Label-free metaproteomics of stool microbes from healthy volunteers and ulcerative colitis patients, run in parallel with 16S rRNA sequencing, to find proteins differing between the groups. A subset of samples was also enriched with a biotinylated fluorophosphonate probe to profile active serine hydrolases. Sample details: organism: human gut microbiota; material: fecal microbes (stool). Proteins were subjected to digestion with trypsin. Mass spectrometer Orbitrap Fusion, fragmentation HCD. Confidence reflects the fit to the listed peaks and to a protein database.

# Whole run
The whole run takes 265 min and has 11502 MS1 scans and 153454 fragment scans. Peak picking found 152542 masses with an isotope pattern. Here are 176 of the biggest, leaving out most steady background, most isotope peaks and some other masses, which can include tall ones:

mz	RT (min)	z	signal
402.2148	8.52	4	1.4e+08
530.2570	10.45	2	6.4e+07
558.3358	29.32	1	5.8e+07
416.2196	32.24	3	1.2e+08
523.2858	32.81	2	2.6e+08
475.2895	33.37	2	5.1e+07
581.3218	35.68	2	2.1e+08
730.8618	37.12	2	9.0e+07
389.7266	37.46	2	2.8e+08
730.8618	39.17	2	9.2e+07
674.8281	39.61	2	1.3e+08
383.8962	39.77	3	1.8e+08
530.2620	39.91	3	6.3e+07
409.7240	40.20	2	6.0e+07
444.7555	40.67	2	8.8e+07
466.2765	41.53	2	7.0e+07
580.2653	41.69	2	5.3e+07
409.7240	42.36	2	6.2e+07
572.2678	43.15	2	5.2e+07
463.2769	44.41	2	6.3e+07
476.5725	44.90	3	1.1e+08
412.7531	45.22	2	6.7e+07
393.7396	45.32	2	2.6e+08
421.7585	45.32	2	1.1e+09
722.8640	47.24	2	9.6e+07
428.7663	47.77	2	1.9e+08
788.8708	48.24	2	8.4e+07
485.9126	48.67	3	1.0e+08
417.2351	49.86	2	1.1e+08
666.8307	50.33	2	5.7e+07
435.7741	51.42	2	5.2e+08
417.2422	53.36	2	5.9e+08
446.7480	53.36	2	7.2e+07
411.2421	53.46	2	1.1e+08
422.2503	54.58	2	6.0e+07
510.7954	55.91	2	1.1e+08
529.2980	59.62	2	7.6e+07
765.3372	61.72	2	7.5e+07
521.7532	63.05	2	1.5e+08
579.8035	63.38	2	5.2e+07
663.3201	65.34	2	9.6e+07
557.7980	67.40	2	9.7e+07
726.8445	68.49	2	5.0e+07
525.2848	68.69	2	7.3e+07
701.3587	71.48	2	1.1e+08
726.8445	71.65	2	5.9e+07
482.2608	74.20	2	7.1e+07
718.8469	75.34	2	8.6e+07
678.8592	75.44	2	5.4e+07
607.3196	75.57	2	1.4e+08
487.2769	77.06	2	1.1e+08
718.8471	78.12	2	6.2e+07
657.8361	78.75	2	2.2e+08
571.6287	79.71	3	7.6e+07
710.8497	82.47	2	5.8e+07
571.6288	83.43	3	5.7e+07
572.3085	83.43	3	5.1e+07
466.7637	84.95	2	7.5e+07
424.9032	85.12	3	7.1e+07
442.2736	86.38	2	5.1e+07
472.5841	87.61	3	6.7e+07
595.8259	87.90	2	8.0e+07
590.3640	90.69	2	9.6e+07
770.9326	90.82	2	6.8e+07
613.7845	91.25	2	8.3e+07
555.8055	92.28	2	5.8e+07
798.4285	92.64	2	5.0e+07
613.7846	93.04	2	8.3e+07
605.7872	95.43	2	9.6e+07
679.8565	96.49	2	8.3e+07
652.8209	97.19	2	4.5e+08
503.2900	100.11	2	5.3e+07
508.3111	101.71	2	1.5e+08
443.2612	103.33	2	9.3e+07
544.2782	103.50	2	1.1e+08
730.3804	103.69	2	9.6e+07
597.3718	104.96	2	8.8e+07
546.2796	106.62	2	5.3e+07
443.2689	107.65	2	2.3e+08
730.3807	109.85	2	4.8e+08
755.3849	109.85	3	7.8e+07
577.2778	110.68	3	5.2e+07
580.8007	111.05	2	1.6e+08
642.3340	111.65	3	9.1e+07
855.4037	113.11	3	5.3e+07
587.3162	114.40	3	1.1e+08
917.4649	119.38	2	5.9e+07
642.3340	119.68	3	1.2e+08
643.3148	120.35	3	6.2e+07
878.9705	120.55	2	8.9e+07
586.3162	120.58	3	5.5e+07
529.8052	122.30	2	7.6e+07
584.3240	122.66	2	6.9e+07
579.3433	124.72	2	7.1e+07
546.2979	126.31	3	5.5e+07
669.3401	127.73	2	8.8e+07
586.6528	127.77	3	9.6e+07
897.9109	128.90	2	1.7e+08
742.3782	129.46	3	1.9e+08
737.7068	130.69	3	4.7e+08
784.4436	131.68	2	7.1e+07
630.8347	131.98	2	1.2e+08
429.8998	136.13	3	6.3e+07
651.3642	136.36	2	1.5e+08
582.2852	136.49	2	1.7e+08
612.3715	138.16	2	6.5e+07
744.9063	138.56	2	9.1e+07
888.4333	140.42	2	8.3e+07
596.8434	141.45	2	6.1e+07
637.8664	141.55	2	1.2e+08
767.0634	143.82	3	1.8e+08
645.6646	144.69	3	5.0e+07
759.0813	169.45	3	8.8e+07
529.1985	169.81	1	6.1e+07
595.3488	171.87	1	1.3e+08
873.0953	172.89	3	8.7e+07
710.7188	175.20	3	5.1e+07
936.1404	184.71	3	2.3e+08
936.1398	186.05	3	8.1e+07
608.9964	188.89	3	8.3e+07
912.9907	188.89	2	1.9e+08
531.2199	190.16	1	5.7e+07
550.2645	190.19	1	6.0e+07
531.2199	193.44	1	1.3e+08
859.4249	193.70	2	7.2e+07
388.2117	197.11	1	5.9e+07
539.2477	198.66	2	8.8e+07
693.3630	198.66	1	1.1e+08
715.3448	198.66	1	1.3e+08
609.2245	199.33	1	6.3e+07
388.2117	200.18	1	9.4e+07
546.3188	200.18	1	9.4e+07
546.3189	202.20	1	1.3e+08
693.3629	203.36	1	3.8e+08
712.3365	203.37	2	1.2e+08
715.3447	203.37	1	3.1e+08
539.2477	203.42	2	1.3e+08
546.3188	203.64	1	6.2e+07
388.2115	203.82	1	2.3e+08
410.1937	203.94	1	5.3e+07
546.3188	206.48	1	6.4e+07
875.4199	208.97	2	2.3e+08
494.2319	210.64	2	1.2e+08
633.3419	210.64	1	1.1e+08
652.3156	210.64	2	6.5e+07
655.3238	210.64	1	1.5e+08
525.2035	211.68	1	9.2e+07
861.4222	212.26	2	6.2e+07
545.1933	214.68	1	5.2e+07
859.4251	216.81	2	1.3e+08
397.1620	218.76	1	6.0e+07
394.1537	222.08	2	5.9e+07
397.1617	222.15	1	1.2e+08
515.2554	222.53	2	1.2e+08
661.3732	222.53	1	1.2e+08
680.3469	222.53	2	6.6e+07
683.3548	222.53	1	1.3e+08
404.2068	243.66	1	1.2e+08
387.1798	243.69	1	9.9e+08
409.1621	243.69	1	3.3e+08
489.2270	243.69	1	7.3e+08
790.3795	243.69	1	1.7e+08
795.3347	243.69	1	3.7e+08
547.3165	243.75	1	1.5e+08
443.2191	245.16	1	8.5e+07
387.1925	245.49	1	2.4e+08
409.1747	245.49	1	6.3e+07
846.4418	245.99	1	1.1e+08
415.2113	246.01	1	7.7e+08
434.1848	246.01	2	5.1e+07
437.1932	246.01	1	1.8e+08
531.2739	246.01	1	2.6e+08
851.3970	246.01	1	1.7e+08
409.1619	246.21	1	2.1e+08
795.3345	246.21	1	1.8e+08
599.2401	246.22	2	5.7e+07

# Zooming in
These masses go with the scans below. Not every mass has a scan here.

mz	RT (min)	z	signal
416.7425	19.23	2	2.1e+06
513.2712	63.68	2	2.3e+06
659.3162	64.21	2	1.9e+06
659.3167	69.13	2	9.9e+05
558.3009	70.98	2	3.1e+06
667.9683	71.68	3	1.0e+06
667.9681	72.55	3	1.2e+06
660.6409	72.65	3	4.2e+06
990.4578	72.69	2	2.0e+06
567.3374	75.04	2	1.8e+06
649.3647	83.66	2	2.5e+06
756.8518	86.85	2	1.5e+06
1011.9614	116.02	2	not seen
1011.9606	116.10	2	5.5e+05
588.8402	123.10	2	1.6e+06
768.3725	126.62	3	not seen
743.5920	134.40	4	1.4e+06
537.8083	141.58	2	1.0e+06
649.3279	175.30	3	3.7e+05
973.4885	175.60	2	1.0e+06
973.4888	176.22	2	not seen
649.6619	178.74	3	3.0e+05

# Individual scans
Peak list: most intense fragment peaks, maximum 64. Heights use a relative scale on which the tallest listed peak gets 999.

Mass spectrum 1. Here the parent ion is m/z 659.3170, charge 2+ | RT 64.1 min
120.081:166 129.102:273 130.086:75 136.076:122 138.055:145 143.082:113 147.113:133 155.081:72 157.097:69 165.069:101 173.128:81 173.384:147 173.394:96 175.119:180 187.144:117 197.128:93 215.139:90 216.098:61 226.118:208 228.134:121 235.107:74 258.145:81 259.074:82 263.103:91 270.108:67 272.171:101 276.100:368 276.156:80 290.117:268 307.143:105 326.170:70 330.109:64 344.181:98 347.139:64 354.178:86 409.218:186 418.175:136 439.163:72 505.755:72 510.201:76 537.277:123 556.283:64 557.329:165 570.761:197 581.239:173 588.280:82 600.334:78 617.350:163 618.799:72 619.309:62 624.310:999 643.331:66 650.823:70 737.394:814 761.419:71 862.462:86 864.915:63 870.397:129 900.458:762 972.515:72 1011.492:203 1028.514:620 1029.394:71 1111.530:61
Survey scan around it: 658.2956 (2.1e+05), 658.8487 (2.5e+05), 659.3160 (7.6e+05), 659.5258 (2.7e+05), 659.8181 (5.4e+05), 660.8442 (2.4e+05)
Fragment matches:
175.119: y1 +R
409.218: y3 +SF
537.277: y4 +Q
624.310: y5 +S
737.394: y6 +L
900.458: y7 +Y
1028.514: y8 +Q
588.280: y9 2+ +M[Oxidation]
143.082: b2 +AA
290.117: b3 +M[Oxidation]
418.175: b4 +Q
581.239: b5 +Y
1011.492: y8-NH3
505.755: y8-H2O 2+
556.283: y9-CH4SO 2+
226.118: b3-CH4SO
354.178: b4-CH4SO
216.098: internal-SQ
235.107: internal-SF
276.100: internal-M[Oxidation]Q
347.139: internal-AM[Oxidation]Q
439.163: internal-M[Oxidation]QY
510.201: internal-AM[Oxidation]QY
120.081: imm. F
136.076: imm. Y
Hits:
1. AAM[Oxidation]QYLSQSFR (confidence 0.99)

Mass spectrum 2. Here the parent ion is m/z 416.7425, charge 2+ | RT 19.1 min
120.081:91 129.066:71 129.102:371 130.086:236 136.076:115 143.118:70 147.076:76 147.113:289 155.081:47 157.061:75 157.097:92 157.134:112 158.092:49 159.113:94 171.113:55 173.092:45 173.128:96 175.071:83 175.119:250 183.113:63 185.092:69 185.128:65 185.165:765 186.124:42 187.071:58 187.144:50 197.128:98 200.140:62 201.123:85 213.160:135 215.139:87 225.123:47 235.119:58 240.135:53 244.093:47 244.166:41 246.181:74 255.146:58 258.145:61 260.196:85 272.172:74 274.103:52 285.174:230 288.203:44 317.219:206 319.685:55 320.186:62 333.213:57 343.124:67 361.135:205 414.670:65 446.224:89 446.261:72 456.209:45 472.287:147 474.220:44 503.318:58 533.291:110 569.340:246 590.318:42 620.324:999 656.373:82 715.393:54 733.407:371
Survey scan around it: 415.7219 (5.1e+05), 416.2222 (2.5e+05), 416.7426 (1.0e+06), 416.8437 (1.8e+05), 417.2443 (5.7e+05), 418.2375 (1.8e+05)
Fragment matches:
147.113: y1 +K
260.196: y2 +I
317.219: y3 +G
446.261: y4 +E
533.291: y5 +S
620.324: y6 +S
733.407: y7 +L
213.160: b2 +VL
129.102: y1-H2O
130.086: y1-NH3
258.145: y5-H2O 2+
715.393: y7-H2O
185.165: a2
143.118: internal-GI-CO
147.076: internal-SS-CO
157.061: internal-SS-H2O
171.113: internal-GI
173.128: internal-LS-CO
175.071: internal-SS
183.113: internal-LS-H2O
187.071: internal-EG
201.123: internal-LS
274.103: internal-SEG
361.135: internal-SSEG
Hits:
1. VLSSEGIK (confidence 0.99)

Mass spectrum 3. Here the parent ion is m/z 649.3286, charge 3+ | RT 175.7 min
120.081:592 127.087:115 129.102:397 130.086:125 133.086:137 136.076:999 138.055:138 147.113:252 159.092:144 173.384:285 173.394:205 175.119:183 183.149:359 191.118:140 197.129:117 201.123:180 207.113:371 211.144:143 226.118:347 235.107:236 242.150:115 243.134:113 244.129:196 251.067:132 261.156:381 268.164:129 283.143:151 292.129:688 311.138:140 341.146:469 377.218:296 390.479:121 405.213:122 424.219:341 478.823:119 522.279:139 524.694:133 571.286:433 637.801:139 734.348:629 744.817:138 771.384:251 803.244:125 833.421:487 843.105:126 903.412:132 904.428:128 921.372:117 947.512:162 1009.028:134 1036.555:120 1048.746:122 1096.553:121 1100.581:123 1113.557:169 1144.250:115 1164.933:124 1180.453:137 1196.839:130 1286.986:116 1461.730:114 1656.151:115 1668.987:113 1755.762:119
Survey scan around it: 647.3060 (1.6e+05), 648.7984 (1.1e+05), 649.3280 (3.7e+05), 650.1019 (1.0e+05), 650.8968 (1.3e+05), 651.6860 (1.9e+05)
Fragment matches:
147.113: y1 +K
261.156: y2 +N
424.219: y3 +Y
571.286: y4 +F
734.348: y5 +Y
833.421: y6 +V
522.279: y8 2+ +PL
1100.581: y9 +G
771.384: y13 2+
235.107: b2 +AY
292.129: b3 +G
405.213: b4 +L
903.412: b9
1113.557: b11 +PL
129.102: y1-H2O
130.086: y1-NH3
244.129: y2-NH3
207.113: a2
377.218: a4
183.149: internal-LP-CO
211.144: internal-LP
226.118: internal-PQ
268.164: internal-GLP
283.143: internal-YF-CO
311.138: internal-YF
341.146: internal-PQD
120.081: imm. F
136.076: imm. Y
Hits:
1. AYGLPQDTGPLVYFYNK (confidence 0.99)

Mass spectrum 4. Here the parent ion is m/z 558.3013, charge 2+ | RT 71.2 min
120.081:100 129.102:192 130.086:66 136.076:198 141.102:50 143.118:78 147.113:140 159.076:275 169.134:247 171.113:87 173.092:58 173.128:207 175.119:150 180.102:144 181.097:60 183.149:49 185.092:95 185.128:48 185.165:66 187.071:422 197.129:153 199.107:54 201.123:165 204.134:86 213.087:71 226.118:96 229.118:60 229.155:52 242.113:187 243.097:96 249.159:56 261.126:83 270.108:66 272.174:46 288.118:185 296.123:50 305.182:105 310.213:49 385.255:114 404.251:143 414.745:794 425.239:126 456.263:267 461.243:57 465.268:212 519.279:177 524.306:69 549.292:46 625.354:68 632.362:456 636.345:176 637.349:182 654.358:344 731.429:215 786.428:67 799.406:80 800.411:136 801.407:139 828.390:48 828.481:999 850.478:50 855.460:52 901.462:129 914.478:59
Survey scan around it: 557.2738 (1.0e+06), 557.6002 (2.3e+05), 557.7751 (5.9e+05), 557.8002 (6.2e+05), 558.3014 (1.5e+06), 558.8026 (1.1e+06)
Fragment matches:
147.113: y1 +K
204.134: y2 +G
305.182: y3 +T
404.251: y4 +V
519.279: y5 +D
632.362: y6 +L
731.429: y7 +V
828.481: y8 +P
414.745: y8 2+
465.268: y9 2+ +T
187.071: b2 +DA
288.118: b3 +T
129.102: y1-H2O
130.086: y1-NH3
456.263: y9-H2O 2+
270.108: b3-H2O
159.076: a2
549.292: p-H2O 2+
169.134: internal-PV-CO
171.113: internal-TP-CO
173.092: internal-AT
173.128: internal-VT-CO
181.097: internal-TP-H2O
197.129: internal-PV
199.107: internal-TP
201.123: internal-VT
229.118: internal-LD
310.213: internal-PVL
425.239: internal-PVLD
524.306: internal-PVLDV
625.354: internal-PVLDVT
Hits:
1. DATPVLDVTGK (confidence 0.99)

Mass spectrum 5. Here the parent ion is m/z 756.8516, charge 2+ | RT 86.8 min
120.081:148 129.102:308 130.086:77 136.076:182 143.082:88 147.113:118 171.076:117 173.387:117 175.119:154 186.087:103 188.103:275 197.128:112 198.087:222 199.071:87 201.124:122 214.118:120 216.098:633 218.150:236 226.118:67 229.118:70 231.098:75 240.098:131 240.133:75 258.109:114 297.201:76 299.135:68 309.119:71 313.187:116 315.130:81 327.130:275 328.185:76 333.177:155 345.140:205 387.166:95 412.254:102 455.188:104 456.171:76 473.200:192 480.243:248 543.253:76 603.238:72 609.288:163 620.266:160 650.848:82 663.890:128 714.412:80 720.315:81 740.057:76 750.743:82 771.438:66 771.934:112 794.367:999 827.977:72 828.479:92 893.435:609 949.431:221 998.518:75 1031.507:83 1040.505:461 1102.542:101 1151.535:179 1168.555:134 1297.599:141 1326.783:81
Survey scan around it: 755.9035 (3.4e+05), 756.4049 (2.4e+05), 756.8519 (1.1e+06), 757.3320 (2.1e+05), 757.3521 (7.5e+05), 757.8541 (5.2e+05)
Fragment matches:
147.113: y1 +K
218.150: y2 +A
333.177: y3 +D
480.243: y4 +F
609.288: y5 +E
794.367: y7 +GQ
893.435: y8 +V
1040.505: y9 +F
1168.555: y10 +Q
1297.599: y11 +E
216.098: b2 +NT
345.140: b3 +E
473.200: b4 +Q
620.266: b5 +F
129.102: y1-H2O
130.086: y1-NH3
201.124: y2-NH3
720.315: y6-NH3
1151.535: y10-NH3
198.087: b2-H2O
199.071: b2-NH3
327.130: b3-H2O
455.188: b4-H2O
456.171: b4-NH3
603.238: b5-NH3
188.103: a2
186.087: internal-GQ
231.098: internal-TE
240.098: internal-EQ-H2O
258.109: internal-EQ
315.130: internal-GQE
120.081: imm. F
Hits:
1. NTEQFVGQEFDAK (confidence 0.99)

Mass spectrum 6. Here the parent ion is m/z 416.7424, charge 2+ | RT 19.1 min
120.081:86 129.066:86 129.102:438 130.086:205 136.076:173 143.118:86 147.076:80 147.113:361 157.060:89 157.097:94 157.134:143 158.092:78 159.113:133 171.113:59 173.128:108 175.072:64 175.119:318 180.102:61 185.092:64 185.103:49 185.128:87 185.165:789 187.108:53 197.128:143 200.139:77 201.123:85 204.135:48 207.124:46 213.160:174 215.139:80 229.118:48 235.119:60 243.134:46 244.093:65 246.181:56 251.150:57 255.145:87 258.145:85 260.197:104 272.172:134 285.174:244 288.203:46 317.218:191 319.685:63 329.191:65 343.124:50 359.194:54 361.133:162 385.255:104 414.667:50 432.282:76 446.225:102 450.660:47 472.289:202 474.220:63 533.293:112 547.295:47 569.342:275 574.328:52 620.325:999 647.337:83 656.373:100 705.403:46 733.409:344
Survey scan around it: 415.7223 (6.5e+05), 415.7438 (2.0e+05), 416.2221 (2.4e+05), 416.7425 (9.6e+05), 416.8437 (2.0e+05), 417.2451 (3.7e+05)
The same precursor as scan 2 and at about the same time. Shared peaks include scan 2's b2, y1, y2, y3, y5, y6 and y7.
Fragment matches:
147.113: y1 +K
260.197: y2 +I
317.218: y3 +G
533.293: y5 +SE
620.325: y6 +S
733.409: y7 +L
213.160: b2 +VL
129.102: y1-H2O
130.086: y1-NH3
258.145: y5-H2O 2+
185.165: a2
361.133: internal-SSEG
Hits:
1. VLSSEGIK (confidence 0.90)

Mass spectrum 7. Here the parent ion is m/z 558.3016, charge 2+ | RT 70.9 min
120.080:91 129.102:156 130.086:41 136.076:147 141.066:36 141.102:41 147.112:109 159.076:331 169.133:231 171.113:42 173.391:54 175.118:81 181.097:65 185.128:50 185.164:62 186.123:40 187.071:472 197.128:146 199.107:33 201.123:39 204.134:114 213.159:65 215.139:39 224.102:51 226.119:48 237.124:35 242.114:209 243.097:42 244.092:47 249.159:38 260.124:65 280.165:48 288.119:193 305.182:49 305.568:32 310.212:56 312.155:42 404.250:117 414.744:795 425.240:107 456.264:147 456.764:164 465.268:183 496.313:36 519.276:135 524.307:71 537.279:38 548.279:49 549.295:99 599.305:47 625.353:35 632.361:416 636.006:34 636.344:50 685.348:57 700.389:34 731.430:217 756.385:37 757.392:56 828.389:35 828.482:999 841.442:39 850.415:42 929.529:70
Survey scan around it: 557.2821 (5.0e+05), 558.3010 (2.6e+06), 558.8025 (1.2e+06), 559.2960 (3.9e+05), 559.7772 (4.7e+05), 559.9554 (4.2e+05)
The same precursor as scan 4 and at about the same time. Recurring here: scan 4's y3, y4, y5, y6, y7, y8, y8 2+ and y9 2+.
Fragment matches:
147.112: y1 +K
204.134: y2 +G
305.182: y3 +T
404.250: y4 +V
519.276: y5 +D
632.361: y6 +L
731.430: y7 +V
828.482: y8 +P
414.744: y8 2+
929.529: y9 +T
465.268: y9 2+
187.071: b2 +DA
288.119: b3 +T
129.102: y1-H2O
130.086: y1-NH3
186.123: y2-H2O
456.264: y9-H2O 2+
159.076: a2
260.124: a3
549.295: p-H2O 2+
169.133: internal-PV-CO
171.113: internal-TP-CO
181.097: internal-TP-H2O
185.164: internal-VL-CO
197.128: internal-PV
199.107: internal-TP
201.123: internal-VT
213.159: internal-VL
310.212: internal-PVL
425.240: internal-PVLD
524.307: internal-PVLDV
625.353: internal-PVLDVT
456.764: y9-H2O 2+ 13C
Hits:
1. DATPVLDVTGK (confidence 0.99)

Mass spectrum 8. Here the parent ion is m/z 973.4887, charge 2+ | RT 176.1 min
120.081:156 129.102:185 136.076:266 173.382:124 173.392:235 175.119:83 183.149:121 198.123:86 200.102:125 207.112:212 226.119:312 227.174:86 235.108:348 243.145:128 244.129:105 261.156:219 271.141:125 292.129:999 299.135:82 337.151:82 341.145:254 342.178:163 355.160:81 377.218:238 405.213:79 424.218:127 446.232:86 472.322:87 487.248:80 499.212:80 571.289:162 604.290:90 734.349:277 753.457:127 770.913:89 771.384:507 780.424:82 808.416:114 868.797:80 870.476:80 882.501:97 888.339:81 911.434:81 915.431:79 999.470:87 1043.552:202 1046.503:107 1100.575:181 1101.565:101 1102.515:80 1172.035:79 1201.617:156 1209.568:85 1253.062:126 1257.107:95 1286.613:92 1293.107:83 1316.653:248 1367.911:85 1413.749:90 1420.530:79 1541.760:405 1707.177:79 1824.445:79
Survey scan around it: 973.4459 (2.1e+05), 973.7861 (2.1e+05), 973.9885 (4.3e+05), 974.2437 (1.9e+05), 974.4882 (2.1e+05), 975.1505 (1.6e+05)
The same neutral mass as scan 3, at another charge and at about the same time. The peaks in common include that scan's b3, b4, y2, y3, y4, y5, y9 and y13 2+.
Fragment matches:
261.156: y2 +NK
424.218: y3 +Y
571.289: y4 +F
734.349: y5 +Y
1043.552: y8 +PLV
1100.575: y9 +G
1201.617: y10 +T
1316.653: y11 +D
1541.760: y13 +PQ
771.384: y13 2+
235.108: b2 +AY
292.129: b3 +G
405.213: b4 +L
129.102: y1-H2O
243.145: y2-H2O
244.129: y2-NH3
207.112: a2
377.218: a4
198.123: internal-PQ-CO
226.119: internal-PQ
341.145: internal-PQD
499.212: internal-PQDTG
120.081: imm. F
136.076: imm. Y
Hits:
1. AYGLPQDTGPLVYFYNK (confidence 0.99)

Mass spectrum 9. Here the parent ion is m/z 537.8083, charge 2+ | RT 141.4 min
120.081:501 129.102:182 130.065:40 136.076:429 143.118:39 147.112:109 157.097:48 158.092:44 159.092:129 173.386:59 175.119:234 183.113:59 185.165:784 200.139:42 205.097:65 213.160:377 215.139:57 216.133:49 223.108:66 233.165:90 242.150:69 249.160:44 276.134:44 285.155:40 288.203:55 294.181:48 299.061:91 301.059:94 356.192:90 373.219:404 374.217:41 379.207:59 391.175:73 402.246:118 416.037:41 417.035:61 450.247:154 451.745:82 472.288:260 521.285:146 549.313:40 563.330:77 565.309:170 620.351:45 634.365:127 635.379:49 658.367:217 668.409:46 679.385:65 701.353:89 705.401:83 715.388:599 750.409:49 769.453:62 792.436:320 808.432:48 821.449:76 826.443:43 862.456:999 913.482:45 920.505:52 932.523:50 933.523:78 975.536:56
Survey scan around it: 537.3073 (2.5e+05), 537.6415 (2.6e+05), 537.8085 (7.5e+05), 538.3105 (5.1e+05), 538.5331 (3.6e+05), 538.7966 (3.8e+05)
Fragment matches:
175.119: y1 +R
373.219: y3 +PT
472.288: y4 +V
658.367: y5 +W
715.388: y6 +G
862.456: y7 +F
975.536: y8 +L
213.160: b2 +VL
158.092: y1-NH3
356.192: y3-NH3
185.165: a2
205.097: internal-FG
391.175: internal-FGW
120.081: imm. F
159.092: imm. W
Hits:
1. VLFGWVPTR (confidence 0.99)

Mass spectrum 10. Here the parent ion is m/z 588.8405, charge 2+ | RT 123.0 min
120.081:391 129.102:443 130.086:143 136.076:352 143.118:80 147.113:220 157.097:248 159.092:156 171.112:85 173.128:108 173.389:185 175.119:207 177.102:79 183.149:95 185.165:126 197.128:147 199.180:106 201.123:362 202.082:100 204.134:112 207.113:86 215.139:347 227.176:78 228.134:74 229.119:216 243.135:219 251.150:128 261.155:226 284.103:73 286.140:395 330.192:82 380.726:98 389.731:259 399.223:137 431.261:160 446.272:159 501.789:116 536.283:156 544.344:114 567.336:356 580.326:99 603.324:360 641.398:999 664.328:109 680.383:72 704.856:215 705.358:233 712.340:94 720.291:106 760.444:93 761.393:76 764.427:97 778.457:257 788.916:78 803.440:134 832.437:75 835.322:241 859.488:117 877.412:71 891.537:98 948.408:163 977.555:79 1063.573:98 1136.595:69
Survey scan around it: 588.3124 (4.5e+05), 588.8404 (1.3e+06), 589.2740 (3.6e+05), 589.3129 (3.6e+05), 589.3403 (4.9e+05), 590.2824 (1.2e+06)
Fragment matches:
147.113: y1 +K
204.134: y2 +G
261.155: y3 +G
431.261: y5 +GI
544.344: y6 +L
641.398: y7 +P
778.457: y8 +H
389.731: y8 2+
891.537: y9 +I
446.272: y9 2+
157.097: b1 +[Carbamyl]-L
286.140: b2 +E
399.223: b3 +I
536.283: b4 +H
803.440: b7 +PLG
130.086: y1-NH3
501.789: y10-H2O 2+
129.102: a1
580.326: p-NH3 2+
228.134: internal-GIG
Hits:
1. [Carbamyl]-LEIHPLGIGGK (confidence 0.90)

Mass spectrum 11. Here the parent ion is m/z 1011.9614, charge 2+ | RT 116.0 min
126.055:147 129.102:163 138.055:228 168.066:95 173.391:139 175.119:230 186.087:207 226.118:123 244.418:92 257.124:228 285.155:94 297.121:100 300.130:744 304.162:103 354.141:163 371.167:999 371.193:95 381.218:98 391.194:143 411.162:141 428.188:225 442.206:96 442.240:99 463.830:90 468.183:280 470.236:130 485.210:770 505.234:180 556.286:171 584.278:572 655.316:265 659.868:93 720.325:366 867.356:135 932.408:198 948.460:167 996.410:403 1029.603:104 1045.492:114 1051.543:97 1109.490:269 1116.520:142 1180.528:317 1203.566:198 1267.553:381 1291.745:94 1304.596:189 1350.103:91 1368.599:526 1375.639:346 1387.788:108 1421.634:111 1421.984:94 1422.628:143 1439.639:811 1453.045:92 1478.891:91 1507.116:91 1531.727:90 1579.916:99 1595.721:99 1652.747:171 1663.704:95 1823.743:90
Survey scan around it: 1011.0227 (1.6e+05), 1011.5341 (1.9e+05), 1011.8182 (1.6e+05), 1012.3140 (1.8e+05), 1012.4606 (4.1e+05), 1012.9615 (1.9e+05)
Fragment matches:
175.119: y1 +R
304.162: y2 +E
391.194: y3 +S
505.234: y4 +N
720.325: y6 +SQ
867.356: y7 +M[Oxidation]
996.410: y8 +E
1109.490: y9 +L
1180.528: y10 +A
1267.553: y11 +S
1368.599: y12 +T
1439.639: y13 +A
1595.721: y15 +GV
1652.747: y16 +G
186.087: b2 +[Carbamyl]-AA
300.130: b3 +N
371.167: b4 +A
428.188: b5 +G
485.210: b6 +G
584.278: b7 +V
655.316: b8 +A
932.408: y8-CH4SO
1045.492: y9-CH4SO
1116.520: y10-CH4SO
1203.566: y11-CH4SO
1375.639: y13-CH4SO
1421.634: y13-H2O
1422.628: y13-NH3
1531.727: y15-CH4SO
354.141: b4-NH3
411.162: b5-NH3
468.183: b6-NH3
556.286: a7
257.124: internal-ANA
285.155: internal-AGGV
Hits:
1. [Carbamyl]-AANAGGVATSALEM[Oxidation]SQNSER (confidence 0.85)

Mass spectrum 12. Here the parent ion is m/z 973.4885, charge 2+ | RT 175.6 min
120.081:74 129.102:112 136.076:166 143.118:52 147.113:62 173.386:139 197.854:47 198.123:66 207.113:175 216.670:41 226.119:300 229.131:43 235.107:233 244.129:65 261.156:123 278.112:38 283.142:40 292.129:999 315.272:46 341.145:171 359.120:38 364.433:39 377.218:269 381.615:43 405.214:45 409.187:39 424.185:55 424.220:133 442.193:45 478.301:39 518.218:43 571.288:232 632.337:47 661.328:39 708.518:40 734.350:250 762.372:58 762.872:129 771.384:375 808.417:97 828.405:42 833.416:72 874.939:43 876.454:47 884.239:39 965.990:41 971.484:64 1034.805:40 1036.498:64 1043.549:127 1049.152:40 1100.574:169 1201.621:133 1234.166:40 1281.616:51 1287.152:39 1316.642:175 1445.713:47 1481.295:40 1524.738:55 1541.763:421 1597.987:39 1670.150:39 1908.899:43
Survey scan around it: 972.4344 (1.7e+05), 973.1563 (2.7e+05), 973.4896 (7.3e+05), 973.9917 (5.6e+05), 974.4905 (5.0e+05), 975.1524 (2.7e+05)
Same precursor as scan 8 and at about the same time. Recurring here: scan 8's y4, y5, y8, y9, y10, y11, y13 and y13 2+.
Fragment matches:
147.113: y1 +K
261.156: y2 +N
424.220: y3 +Y
571.288: y4 +F
734.350: y5 +Y
833.416: y6 +V
1043.549: y8 +PL
1100.574: y9 +G
1201.621: y10 +T
1316.642: y11 +D
1541.763: y13 +PQ
771.384: y13 2+
235.107: b2 +AY
292.129: b3 +G
405.214: b4 +L
129.102: y1-H2O
244.129: y2-NH3
1524.738: y13-NH3
762.372: y13-H2O 2+
762.872: y13-NH3 2+
207.113: a2
377.218: a4
198.123: internal-PQ-CO
226.119: internal-PQ
278.112: internal-YN
341.145: internal-PQD
442.193: internal-PQDT
120.081: imm. F
136.076: imm. Y
Hits:
1. AYGLPQDTGPLVYFYNK (confidence 0.99)

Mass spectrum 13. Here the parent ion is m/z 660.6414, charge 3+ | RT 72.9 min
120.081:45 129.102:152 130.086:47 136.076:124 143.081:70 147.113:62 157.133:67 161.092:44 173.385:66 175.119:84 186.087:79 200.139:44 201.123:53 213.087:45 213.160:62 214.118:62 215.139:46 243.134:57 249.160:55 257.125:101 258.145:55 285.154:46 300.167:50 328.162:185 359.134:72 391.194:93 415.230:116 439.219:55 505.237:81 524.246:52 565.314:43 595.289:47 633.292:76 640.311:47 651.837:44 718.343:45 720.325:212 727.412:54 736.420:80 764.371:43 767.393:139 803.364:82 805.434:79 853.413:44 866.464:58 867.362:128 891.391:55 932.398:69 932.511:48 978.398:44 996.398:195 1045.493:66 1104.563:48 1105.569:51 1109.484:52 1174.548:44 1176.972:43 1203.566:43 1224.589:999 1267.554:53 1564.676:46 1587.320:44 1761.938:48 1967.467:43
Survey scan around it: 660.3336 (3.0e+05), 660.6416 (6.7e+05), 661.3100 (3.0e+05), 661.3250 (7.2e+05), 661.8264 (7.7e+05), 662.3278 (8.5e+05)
Against scan 11, this peptide measures about 43.01 Da lighter. Shared peaks include scan 11's y1, y3, y4, y6, y7, y8, y9 and y11. Moved by the same mass: that scan's b2 to 143.081, b3 to 257.125, b4 to 328.162.
Fragment matches:
175.119: y1 +R
391.194: y3 +SE
505.237: y4 +N
633.292: y5 +Q
720.325: y6 +S
867.362: y7 +M[Oxidation]
996.398: y8 +E
1109.484: y9 +L
1267.554: y11 +SA
143.081: b2 +AA
257.125: b3 +N
328.162: b4 +A
803.364: y7-CH4SO
978.398: y8-H2O
1045.493: y9-CH4SO
1203.566: y11-CH4SO
524.246: b7-NH3
595.289: b8-NH3
853.413: b11-H2O
300.167: a4
186.087: internal-AGG
214.118: internal-GGV
285.154: internal-AGGV
Hits:
1. AANAGGVATSALEM[Oxidation]SQNSER (confidence 0.99)

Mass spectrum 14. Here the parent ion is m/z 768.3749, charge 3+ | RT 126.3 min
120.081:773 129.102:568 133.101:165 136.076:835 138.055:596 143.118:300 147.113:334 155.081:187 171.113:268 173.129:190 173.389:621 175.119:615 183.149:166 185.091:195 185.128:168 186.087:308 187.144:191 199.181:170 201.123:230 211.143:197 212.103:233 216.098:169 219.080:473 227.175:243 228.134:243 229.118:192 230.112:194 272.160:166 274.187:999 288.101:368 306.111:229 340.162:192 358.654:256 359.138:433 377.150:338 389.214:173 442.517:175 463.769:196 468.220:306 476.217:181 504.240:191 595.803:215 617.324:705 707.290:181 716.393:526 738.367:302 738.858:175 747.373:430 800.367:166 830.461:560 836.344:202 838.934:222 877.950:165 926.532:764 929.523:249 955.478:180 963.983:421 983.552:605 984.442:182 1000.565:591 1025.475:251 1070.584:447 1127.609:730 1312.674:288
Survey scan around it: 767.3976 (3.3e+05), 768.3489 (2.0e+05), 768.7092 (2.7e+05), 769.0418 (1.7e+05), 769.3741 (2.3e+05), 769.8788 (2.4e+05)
Fragment matches:
175.119: y1 +R
274.187: y2 +V
389.214: y3 +D
504.240: y4 +D
617.324: y5 +L
716.393: y6 +V
926.532: y8 +PI
463.769: y8 2+
983.552: y9 +G
1070.584: y10 +S
1127.609: y11 +G
1312.674: y13 +GQ
963.983: y19 2+
219.080: b2 +AM[Oxidation]
306.111: b3 +S
377.150: b4 +A
877.950: y17-H2O 2+
955.478: y19-NH3 2+
155.081: b2-CH4SO
288.101: b3-H2O
359.138: b4-H2O
183.149: internal-PI-CO
186.087: internal-NA
201.123: internal-LD-CO
211.143: internal-PI
229.118: internal-LD
340.162: internal-APGN
468.220: internal-PGNAQ
120.081: imm. F
Hits:
1. AM[Oxidation]SAPGNAQFGQGSGPIVLDDVR (confidence 0.99)

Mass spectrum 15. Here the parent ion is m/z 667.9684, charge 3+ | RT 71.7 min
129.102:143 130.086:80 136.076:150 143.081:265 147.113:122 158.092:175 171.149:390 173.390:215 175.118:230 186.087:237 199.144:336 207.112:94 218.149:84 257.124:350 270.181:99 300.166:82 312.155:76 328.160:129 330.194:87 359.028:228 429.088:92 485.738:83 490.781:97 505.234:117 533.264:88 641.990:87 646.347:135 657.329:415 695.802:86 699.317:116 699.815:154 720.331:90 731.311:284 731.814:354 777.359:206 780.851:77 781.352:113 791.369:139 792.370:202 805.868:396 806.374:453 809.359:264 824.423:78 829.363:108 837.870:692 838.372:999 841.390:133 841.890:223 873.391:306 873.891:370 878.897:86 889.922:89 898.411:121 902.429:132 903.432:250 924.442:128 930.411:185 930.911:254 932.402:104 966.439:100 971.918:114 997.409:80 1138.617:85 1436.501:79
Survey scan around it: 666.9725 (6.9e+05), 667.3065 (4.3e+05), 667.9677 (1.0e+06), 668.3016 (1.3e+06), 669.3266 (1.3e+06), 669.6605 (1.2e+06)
Relative to scan 13, the neutral mass is about 21.98 Da heavier. Shared peaks include scan 13's b2, b3, b4, y1, y4 and y6.
Fragment matches:
175.118: y1 +R
505.234: y4 +NSE
720.331: y6 +SQ
695.802: y12 2+
731.311: y13 2+ +A
780.851: y14 2+ +V
809.359: y15 2+ +G
837.870: y16 2+ +G
873.391: y17 2+ +A
930.411: y18 2+ +N
143.081: b2 +AA
257.124: b3 +N
328.160: b4 +A
158.092: y1-NH3
699.317: y13-CH4SO 2+
777.359: y15-CH4SO 2+
805.868: y16-CH4SO 2+
829.363: y16-NH3 2+
841.390: y17-CH4SO 2+
898.411: y18-CH4SO 2+
300.166: a4
186.087: internal-AGG
699.815: y13-CH4SO 2+ 13C
731.814: y13 2+ 13C
781.352: y14 2+ 13C
806.374: y16-CH4SO 2+ 13C
838.372: y16 2+ 13C
841.890: y17-CH4SO 2+ 13C
873.891: y17 2+ 13C
930.911: y18 2+ 13C
Hits:
1. AANAGGVATSALEM[Oxidation]SQNSER with a sodium ion in place of a proton (+21.982 Da); the site is not settled (confidence 0.90)

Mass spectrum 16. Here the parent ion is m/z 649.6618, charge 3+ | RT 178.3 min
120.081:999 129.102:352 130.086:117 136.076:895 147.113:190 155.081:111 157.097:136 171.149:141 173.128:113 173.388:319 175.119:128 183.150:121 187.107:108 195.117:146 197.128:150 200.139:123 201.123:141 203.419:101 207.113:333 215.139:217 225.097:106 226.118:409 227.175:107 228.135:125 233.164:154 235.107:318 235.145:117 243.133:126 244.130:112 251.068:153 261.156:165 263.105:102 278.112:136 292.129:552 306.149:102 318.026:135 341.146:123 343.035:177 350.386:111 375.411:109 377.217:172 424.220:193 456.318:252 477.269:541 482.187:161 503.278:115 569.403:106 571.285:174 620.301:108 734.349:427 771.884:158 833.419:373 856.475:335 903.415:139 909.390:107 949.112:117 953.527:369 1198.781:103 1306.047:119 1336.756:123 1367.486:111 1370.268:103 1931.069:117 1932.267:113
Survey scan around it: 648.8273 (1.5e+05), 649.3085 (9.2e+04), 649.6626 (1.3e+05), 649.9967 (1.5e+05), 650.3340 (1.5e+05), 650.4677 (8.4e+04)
Fragment matches:
147.113: y1 +K
261.156: y2 +N
424.220: y3 +Y
571.285: y4 +F
734.349: y5 +Y
833.419: y6 +V
235.107: b2 +AY
292.129: b3 +G
903.415: b9
129.102: y1-H2O
130.086: y1-NH3
244.130: y2-NH3
207.113: a2
341.146: internal-PQD
120.081: imm. F
136.076: imm. Y
Hits:
1. AYGLPQDTGPLVYFYNK isolated at M+1 (confidence 0.99)

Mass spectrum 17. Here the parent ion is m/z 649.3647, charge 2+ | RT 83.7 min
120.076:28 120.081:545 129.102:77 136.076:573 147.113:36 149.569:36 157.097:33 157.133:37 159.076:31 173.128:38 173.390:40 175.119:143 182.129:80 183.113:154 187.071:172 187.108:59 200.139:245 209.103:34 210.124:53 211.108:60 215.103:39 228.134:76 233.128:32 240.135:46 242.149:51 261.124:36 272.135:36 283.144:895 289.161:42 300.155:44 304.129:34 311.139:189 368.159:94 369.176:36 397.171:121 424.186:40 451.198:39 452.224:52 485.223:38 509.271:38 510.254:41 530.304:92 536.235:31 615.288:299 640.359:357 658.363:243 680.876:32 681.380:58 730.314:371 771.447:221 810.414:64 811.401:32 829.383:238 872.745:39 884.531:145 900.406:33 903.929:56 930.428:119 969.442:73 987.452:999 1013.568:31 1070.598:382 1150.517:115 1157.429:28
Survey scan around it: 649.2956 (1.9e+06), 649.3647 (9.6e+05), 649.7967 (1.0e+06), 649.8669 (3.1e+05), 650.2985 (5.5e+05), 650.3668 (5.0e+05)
Fragment matches:
175.119: y1 +R
530.304: y4 +NQL
658.363: y5 +Q
771.447: y6 +I
884.531: y7 +L
1013.568: y8 +E
1070.598: y9 +G
228.134: b2 +QV
640.359: b6
210.124: b2-H2O
211.108: b2-NH3
397.171: b4-NH3
509.271: b5-H2O
510.254: b5-NH3
200.139: a2
300.155: internal-GEL
Hits:
1. QVGELIQNQLR (confidence 0.99)

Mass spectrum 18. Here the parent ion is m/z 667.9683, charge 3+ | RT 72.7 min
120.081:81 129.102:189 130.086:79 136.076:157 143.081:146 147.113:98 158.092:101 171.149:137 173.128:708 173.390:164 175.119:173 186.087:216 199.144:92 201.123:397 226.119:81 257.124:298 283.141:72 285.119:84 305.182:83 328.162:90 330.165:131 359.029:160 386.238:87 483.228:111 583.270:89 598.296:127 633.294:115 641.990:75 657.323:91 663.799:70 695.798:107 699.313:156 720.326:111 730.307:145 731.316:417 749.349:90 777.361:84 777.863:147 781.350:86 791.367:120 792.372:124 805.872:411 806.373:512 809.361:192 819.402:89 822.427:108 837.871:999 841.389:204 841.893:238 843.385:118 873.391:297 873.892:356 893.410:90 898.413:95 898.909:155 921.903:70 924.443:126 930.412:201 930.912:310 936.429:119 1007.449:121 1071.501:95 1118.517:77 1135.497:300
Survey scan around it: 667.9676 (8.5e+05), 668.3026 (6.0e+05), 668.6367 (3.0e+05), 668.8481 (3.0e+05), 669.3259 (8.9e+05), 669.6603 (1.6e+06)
Fragment matches:
175.119: y1 +R
633.294: y5
720.326: y6 +S
695.798: y12 2+
731.316: y13 2+ +A
809.361: y15 2+ +GV
837.871: y16 2+ +G
873.391: y17 2+ +A
930.412: y18 2+ +N
143.081: b2 +AA
257.124: b3 +N
328.162: b4 +A
158.092: y1-NH3
663.799: y12-CH4SO 2+
699.313: y13-CH4SO 2+
777.361: y15-CH4SO 2+
805.872: y16-CH4SO 2+
841.389: y17-CH4SO 2+
898.413: y18-CH4SO 2+
921.903: y18-NH3 2+
1118.517: b13-NH3
186.087: internal-AGG
777.863: y15-CH4SO 2+ 13C
806.373: y16-CH4SO 2+ 13C
841.893: y17-CH4SO 2+ 13C
873.892: y17 2+ 13C
898.909: y18-CH4SO 2+ 13C
930.912: y18 2+ 13C
Hits:
1. AANAGGVATSALEM[Oxidation]SQNSER with a sodium ion in place of a proton (+21.982 Da) (unlocalised) (confidence 0.40)

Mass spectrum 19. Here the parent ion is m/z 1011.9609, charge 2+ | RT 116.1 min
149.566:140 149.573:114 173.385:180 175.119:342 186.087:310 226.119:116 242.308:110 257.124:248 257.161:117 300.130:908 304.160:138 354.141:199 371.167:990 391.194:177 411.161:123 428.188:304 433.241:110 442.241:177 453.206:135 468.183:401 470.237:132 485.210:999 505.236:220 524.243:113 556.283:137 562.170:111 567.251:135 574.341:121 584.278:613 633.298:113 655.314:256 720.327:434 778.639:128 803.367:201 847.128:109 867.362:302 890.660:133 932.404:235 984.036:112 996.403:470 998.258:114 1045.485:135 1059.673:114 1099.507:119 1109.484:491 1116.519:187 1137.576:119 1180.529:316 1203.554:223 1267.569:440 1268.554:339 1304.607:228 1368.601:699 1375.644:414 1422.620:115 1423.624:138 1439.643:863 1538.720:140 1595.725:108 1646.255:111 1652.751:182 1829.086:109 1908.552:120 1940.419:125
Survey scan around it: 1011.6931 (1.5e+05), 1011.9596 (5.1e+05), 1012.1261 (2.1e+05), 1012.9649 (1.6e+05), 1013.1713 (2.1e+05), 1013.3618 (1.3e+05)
Same precursor as scan 11 and at about the same time. Recurring here: that scan's y7, y8, y9, y10, y12, y13, y15 and y16.
Fragment matches:
175.119: y1 +R
304.160: y2 +E
391.194: y3 +S
505.236: y4 +N
633.298: y5 +Q
720.327: y6 +S
867.362: y7 +M[Oxidation]
996.403: y8 +E
1109.484: y9 +L
1180.529: y10 +A
1368.601: y12 +TS
1439.643: y13 +A
1538.720: y14 +V
1595.725: y15 +G
1652.751: y16 +G
186.087: b2 +[Carbamyl]-AA
300.130: b3 +N
371.167: b4 +A
428.188: b5 +G
485.210: b6 +G
584.278: b7 +V
655.314: b8 +A
803.367: y7-CH4SO
932.404: y8-CH4SO
1045.485: y9-CH4SO
1203.554: y11-CH4SO
1304.607: y12-CH4SO
1375.644: y13-CH4SO
1422.620: y13-NH3
354.141: b4-NH3
411.161: b5-NH3
468.183: b6-NH3
567.251: b7-NH3
556.283: a7
257.124: internal-ANA
1423.624: y13-NH3 13C
Hits:
1. [Carbamyl]-AANAGGVATSALEM[Oxidation]SQNSER (confidence 0.80)

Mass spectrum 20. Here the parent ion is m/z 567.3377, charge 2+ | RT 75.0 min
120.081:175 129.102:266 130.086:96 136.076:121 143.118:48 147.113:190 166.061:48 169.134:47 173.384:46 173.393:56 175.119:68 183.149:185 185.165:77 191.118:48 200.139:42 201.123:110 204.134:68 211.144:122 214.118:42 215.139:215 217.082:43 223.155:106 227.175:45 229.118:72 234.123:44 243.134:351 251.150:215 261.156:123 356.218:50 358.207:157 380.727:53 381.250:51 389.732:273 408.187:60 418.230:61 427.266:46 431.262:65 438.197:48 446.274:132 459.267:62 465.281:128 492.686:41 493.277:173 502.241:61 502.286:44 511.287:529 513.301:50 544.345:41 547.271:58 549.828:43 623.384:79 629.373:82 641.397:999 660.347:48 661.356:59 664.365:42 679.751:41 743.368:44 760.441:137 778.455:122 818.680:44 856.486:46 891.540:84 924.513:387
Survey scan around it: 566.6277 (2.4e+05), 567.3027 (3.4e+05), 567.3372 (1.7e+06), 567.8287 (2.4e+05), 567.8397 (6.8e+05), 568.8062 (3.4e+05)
Compared with scan 10, the neutral mass is about 43.01 Da lighter. Shared peaks include that scan's y3, y5, y6, y7, y8, y8 2+, y9 and y9 2+. Shifted by that mass: that scan's b2 to 243.134, b3 to 356.218, b4 to 493.277, b7 to 760.441.
Fragment matches:
147.113: y1 +K
204.134: y2 +G
261.156: y3 +G
431.262: y5 +GI
544.345: y6 +L
641.397: y7 +P
778.455: y8 +H
389.732: y8 2+
891.540: y9 +I
446.274: y9 2+
243.134: b2 +LE
356.218: b3 +I
493.277: b4 +H
760.441: b7 +PLG
129.102: y1-H2O
130.086: y1-NH3
502.286: y10-NH3 2+
215.139: a2
465.281: a4
183.149: internal-PL-CO
211.144: internal-PL
223.155: internal-IH-CO
251.150: internal-IH
381.250: internal-PLGI
Hits:
1. LEIHPLGIGGK (confidence 0.99)

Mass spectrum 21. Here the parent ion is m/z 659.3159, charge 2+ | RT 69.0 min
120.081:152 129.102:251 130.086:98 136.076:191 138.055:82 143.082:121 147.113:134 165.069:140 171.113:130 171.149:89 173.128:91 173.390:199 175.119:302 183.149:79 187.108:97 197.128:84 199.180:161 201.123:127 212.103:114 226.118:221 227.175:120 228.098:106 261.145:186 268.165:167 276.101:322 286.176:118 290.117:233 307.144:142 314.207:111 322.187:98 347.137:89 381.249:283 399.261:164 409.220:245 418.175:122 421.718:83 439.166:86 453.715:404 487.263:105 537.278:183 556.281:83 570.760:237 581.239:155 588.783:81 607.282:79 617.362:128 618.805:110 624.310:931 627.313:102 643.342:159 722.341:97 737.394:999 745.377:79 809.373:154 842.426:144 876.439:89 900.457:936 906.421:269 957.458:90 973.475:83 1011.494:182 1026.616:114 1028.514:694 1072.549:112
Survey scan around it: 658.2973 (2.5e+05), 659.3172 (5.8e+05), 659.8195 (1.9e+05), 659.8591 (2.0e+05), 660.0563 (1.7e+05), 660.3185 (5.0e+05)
Same precursor as scan 1, but 5 min later. The peaks in common include that scan's b5, y1, y3, y4, y5, y6, y7 and y8.
Fragment matches:
175.119: y1 +R
322.187: y2 +F
409.220: y3 +S
537.278: y4 +Q
624.310: y5 +S
737.394: y6 +L
900.457: y7 +Y
1028.514: y8 +Q
143.082: b2 +AA
290.117: b3 +M[Oxidation]
418.175: b4 +Q
581.239: b5 +Y
607.282: y5-NH3
1011.494: y8-NH3
226.118: b3-CH4SO
627.313: p-CH4SO 2+
173.128: internal-LS-CO
201.123: internal-LS
276.101: internal-M[Oxidation]Q
347.137: internal-AM[Oxidation]Q
439.166: internal-M[Oxidation]QY
120.081: imm. F
136.076: imm. Y
Hits:
1. AAM[Oxidation]QYLSQSFR (confidence 0.99)

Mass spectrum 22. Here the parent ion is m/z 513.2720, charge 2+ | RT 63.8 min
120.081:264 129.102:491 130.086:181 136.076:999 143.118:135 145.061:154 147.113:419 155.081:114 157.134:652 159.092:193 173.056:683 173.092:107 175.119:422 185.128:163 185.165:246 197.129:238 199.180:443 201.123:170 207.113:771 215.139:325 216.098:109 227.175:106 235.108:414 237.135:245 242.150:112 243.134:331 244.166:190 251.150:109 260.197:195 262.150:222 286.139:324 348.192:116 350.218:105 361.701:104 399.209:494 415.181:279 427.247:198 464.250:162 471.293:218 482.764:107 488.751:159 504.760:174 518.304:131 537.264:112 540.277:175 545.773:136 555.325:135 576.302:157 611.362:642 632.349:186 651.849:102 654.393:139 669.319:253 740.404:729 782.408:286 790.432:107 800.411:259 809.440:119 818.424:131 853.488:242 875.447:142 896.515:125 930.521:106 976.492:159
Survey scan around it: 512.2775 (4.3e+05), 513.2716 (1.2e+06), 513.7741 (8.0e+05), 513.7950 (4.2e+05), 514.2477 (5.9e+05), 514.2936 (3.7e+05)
Fragment matches:
175.119: y1 +R
262.150: y2 +S
399.209: y3 +H
611.362: y5 +VI
740.404: y6 +E
853.488: y7 +L
427.247: y7 2+
173.056: b1 +[Carbamyl]-E
286.139: b2 +L
415.181: b3 +E
361.701: y6-H2O 2+
145.061: a1
504.760: p-NH3 2+
350.218: internal-VIH
Hits:
1. [Carbamyl]-ELEVIHSR (confidence 0.90)

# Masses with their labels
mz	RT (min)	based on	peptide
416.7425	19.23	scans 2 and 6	VLSSEGIK
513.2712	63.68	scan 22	[Carbamyl]-ELEVIHSR
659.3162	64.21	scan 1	AAM[Oxidation]QYLSQSFR
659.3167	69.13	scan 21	AAM[Oxidation]QYLSQSFR
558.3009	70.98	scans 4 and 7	DATPVLDVTGK
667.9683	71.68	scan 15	AANAGGVATSALEM[Oxidation]SQNSER with a sodium ion in place of a proton (+21.982 Da); the site is not settled
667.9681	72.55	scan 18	AANAGGVATSALEM[Oxidation]SQNSER with a sodium ion in place of a proton (+21.982 Da) (unlocalised) (only a guess)
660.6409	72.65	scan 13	AANAGGVATSALEM[Oxidation]SQNSER
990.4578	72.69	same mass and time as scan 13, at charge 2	AANAGGVATSALEM[Oxidation]SQNSER
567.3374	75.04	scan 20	LEIHPLGIGGK
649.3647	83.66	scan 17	QVGELIQNQLR
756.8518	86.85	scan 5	NTEQFVGQEFDAK
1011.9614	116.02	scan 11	[Carbamyl]-AANAGGVATSALEM[Oxidation]SQNSER
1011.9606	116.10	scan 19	[Carbamyl]-AANAGGVATSALEM[Oxidation]SQNSER (uncertain)
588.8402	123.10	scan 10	[Carbamyl]-LEIHPLGIGGK
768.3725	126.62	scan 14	AM[Oxidation]SAPGNAQFGQGSGPIVLDDVR
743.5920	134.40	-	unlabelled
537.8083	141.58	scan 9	VLFGWVPTR
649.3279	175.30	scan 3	AYGLPQDTGPLVYFYNK
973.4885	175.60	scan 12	AYGLPQDTGPLVYFYNK
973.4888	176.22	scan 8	AYGLPQDTGPLVYFYNK
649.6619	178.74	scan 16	AYGLPQDTGPLVYFYNK isolated at M+1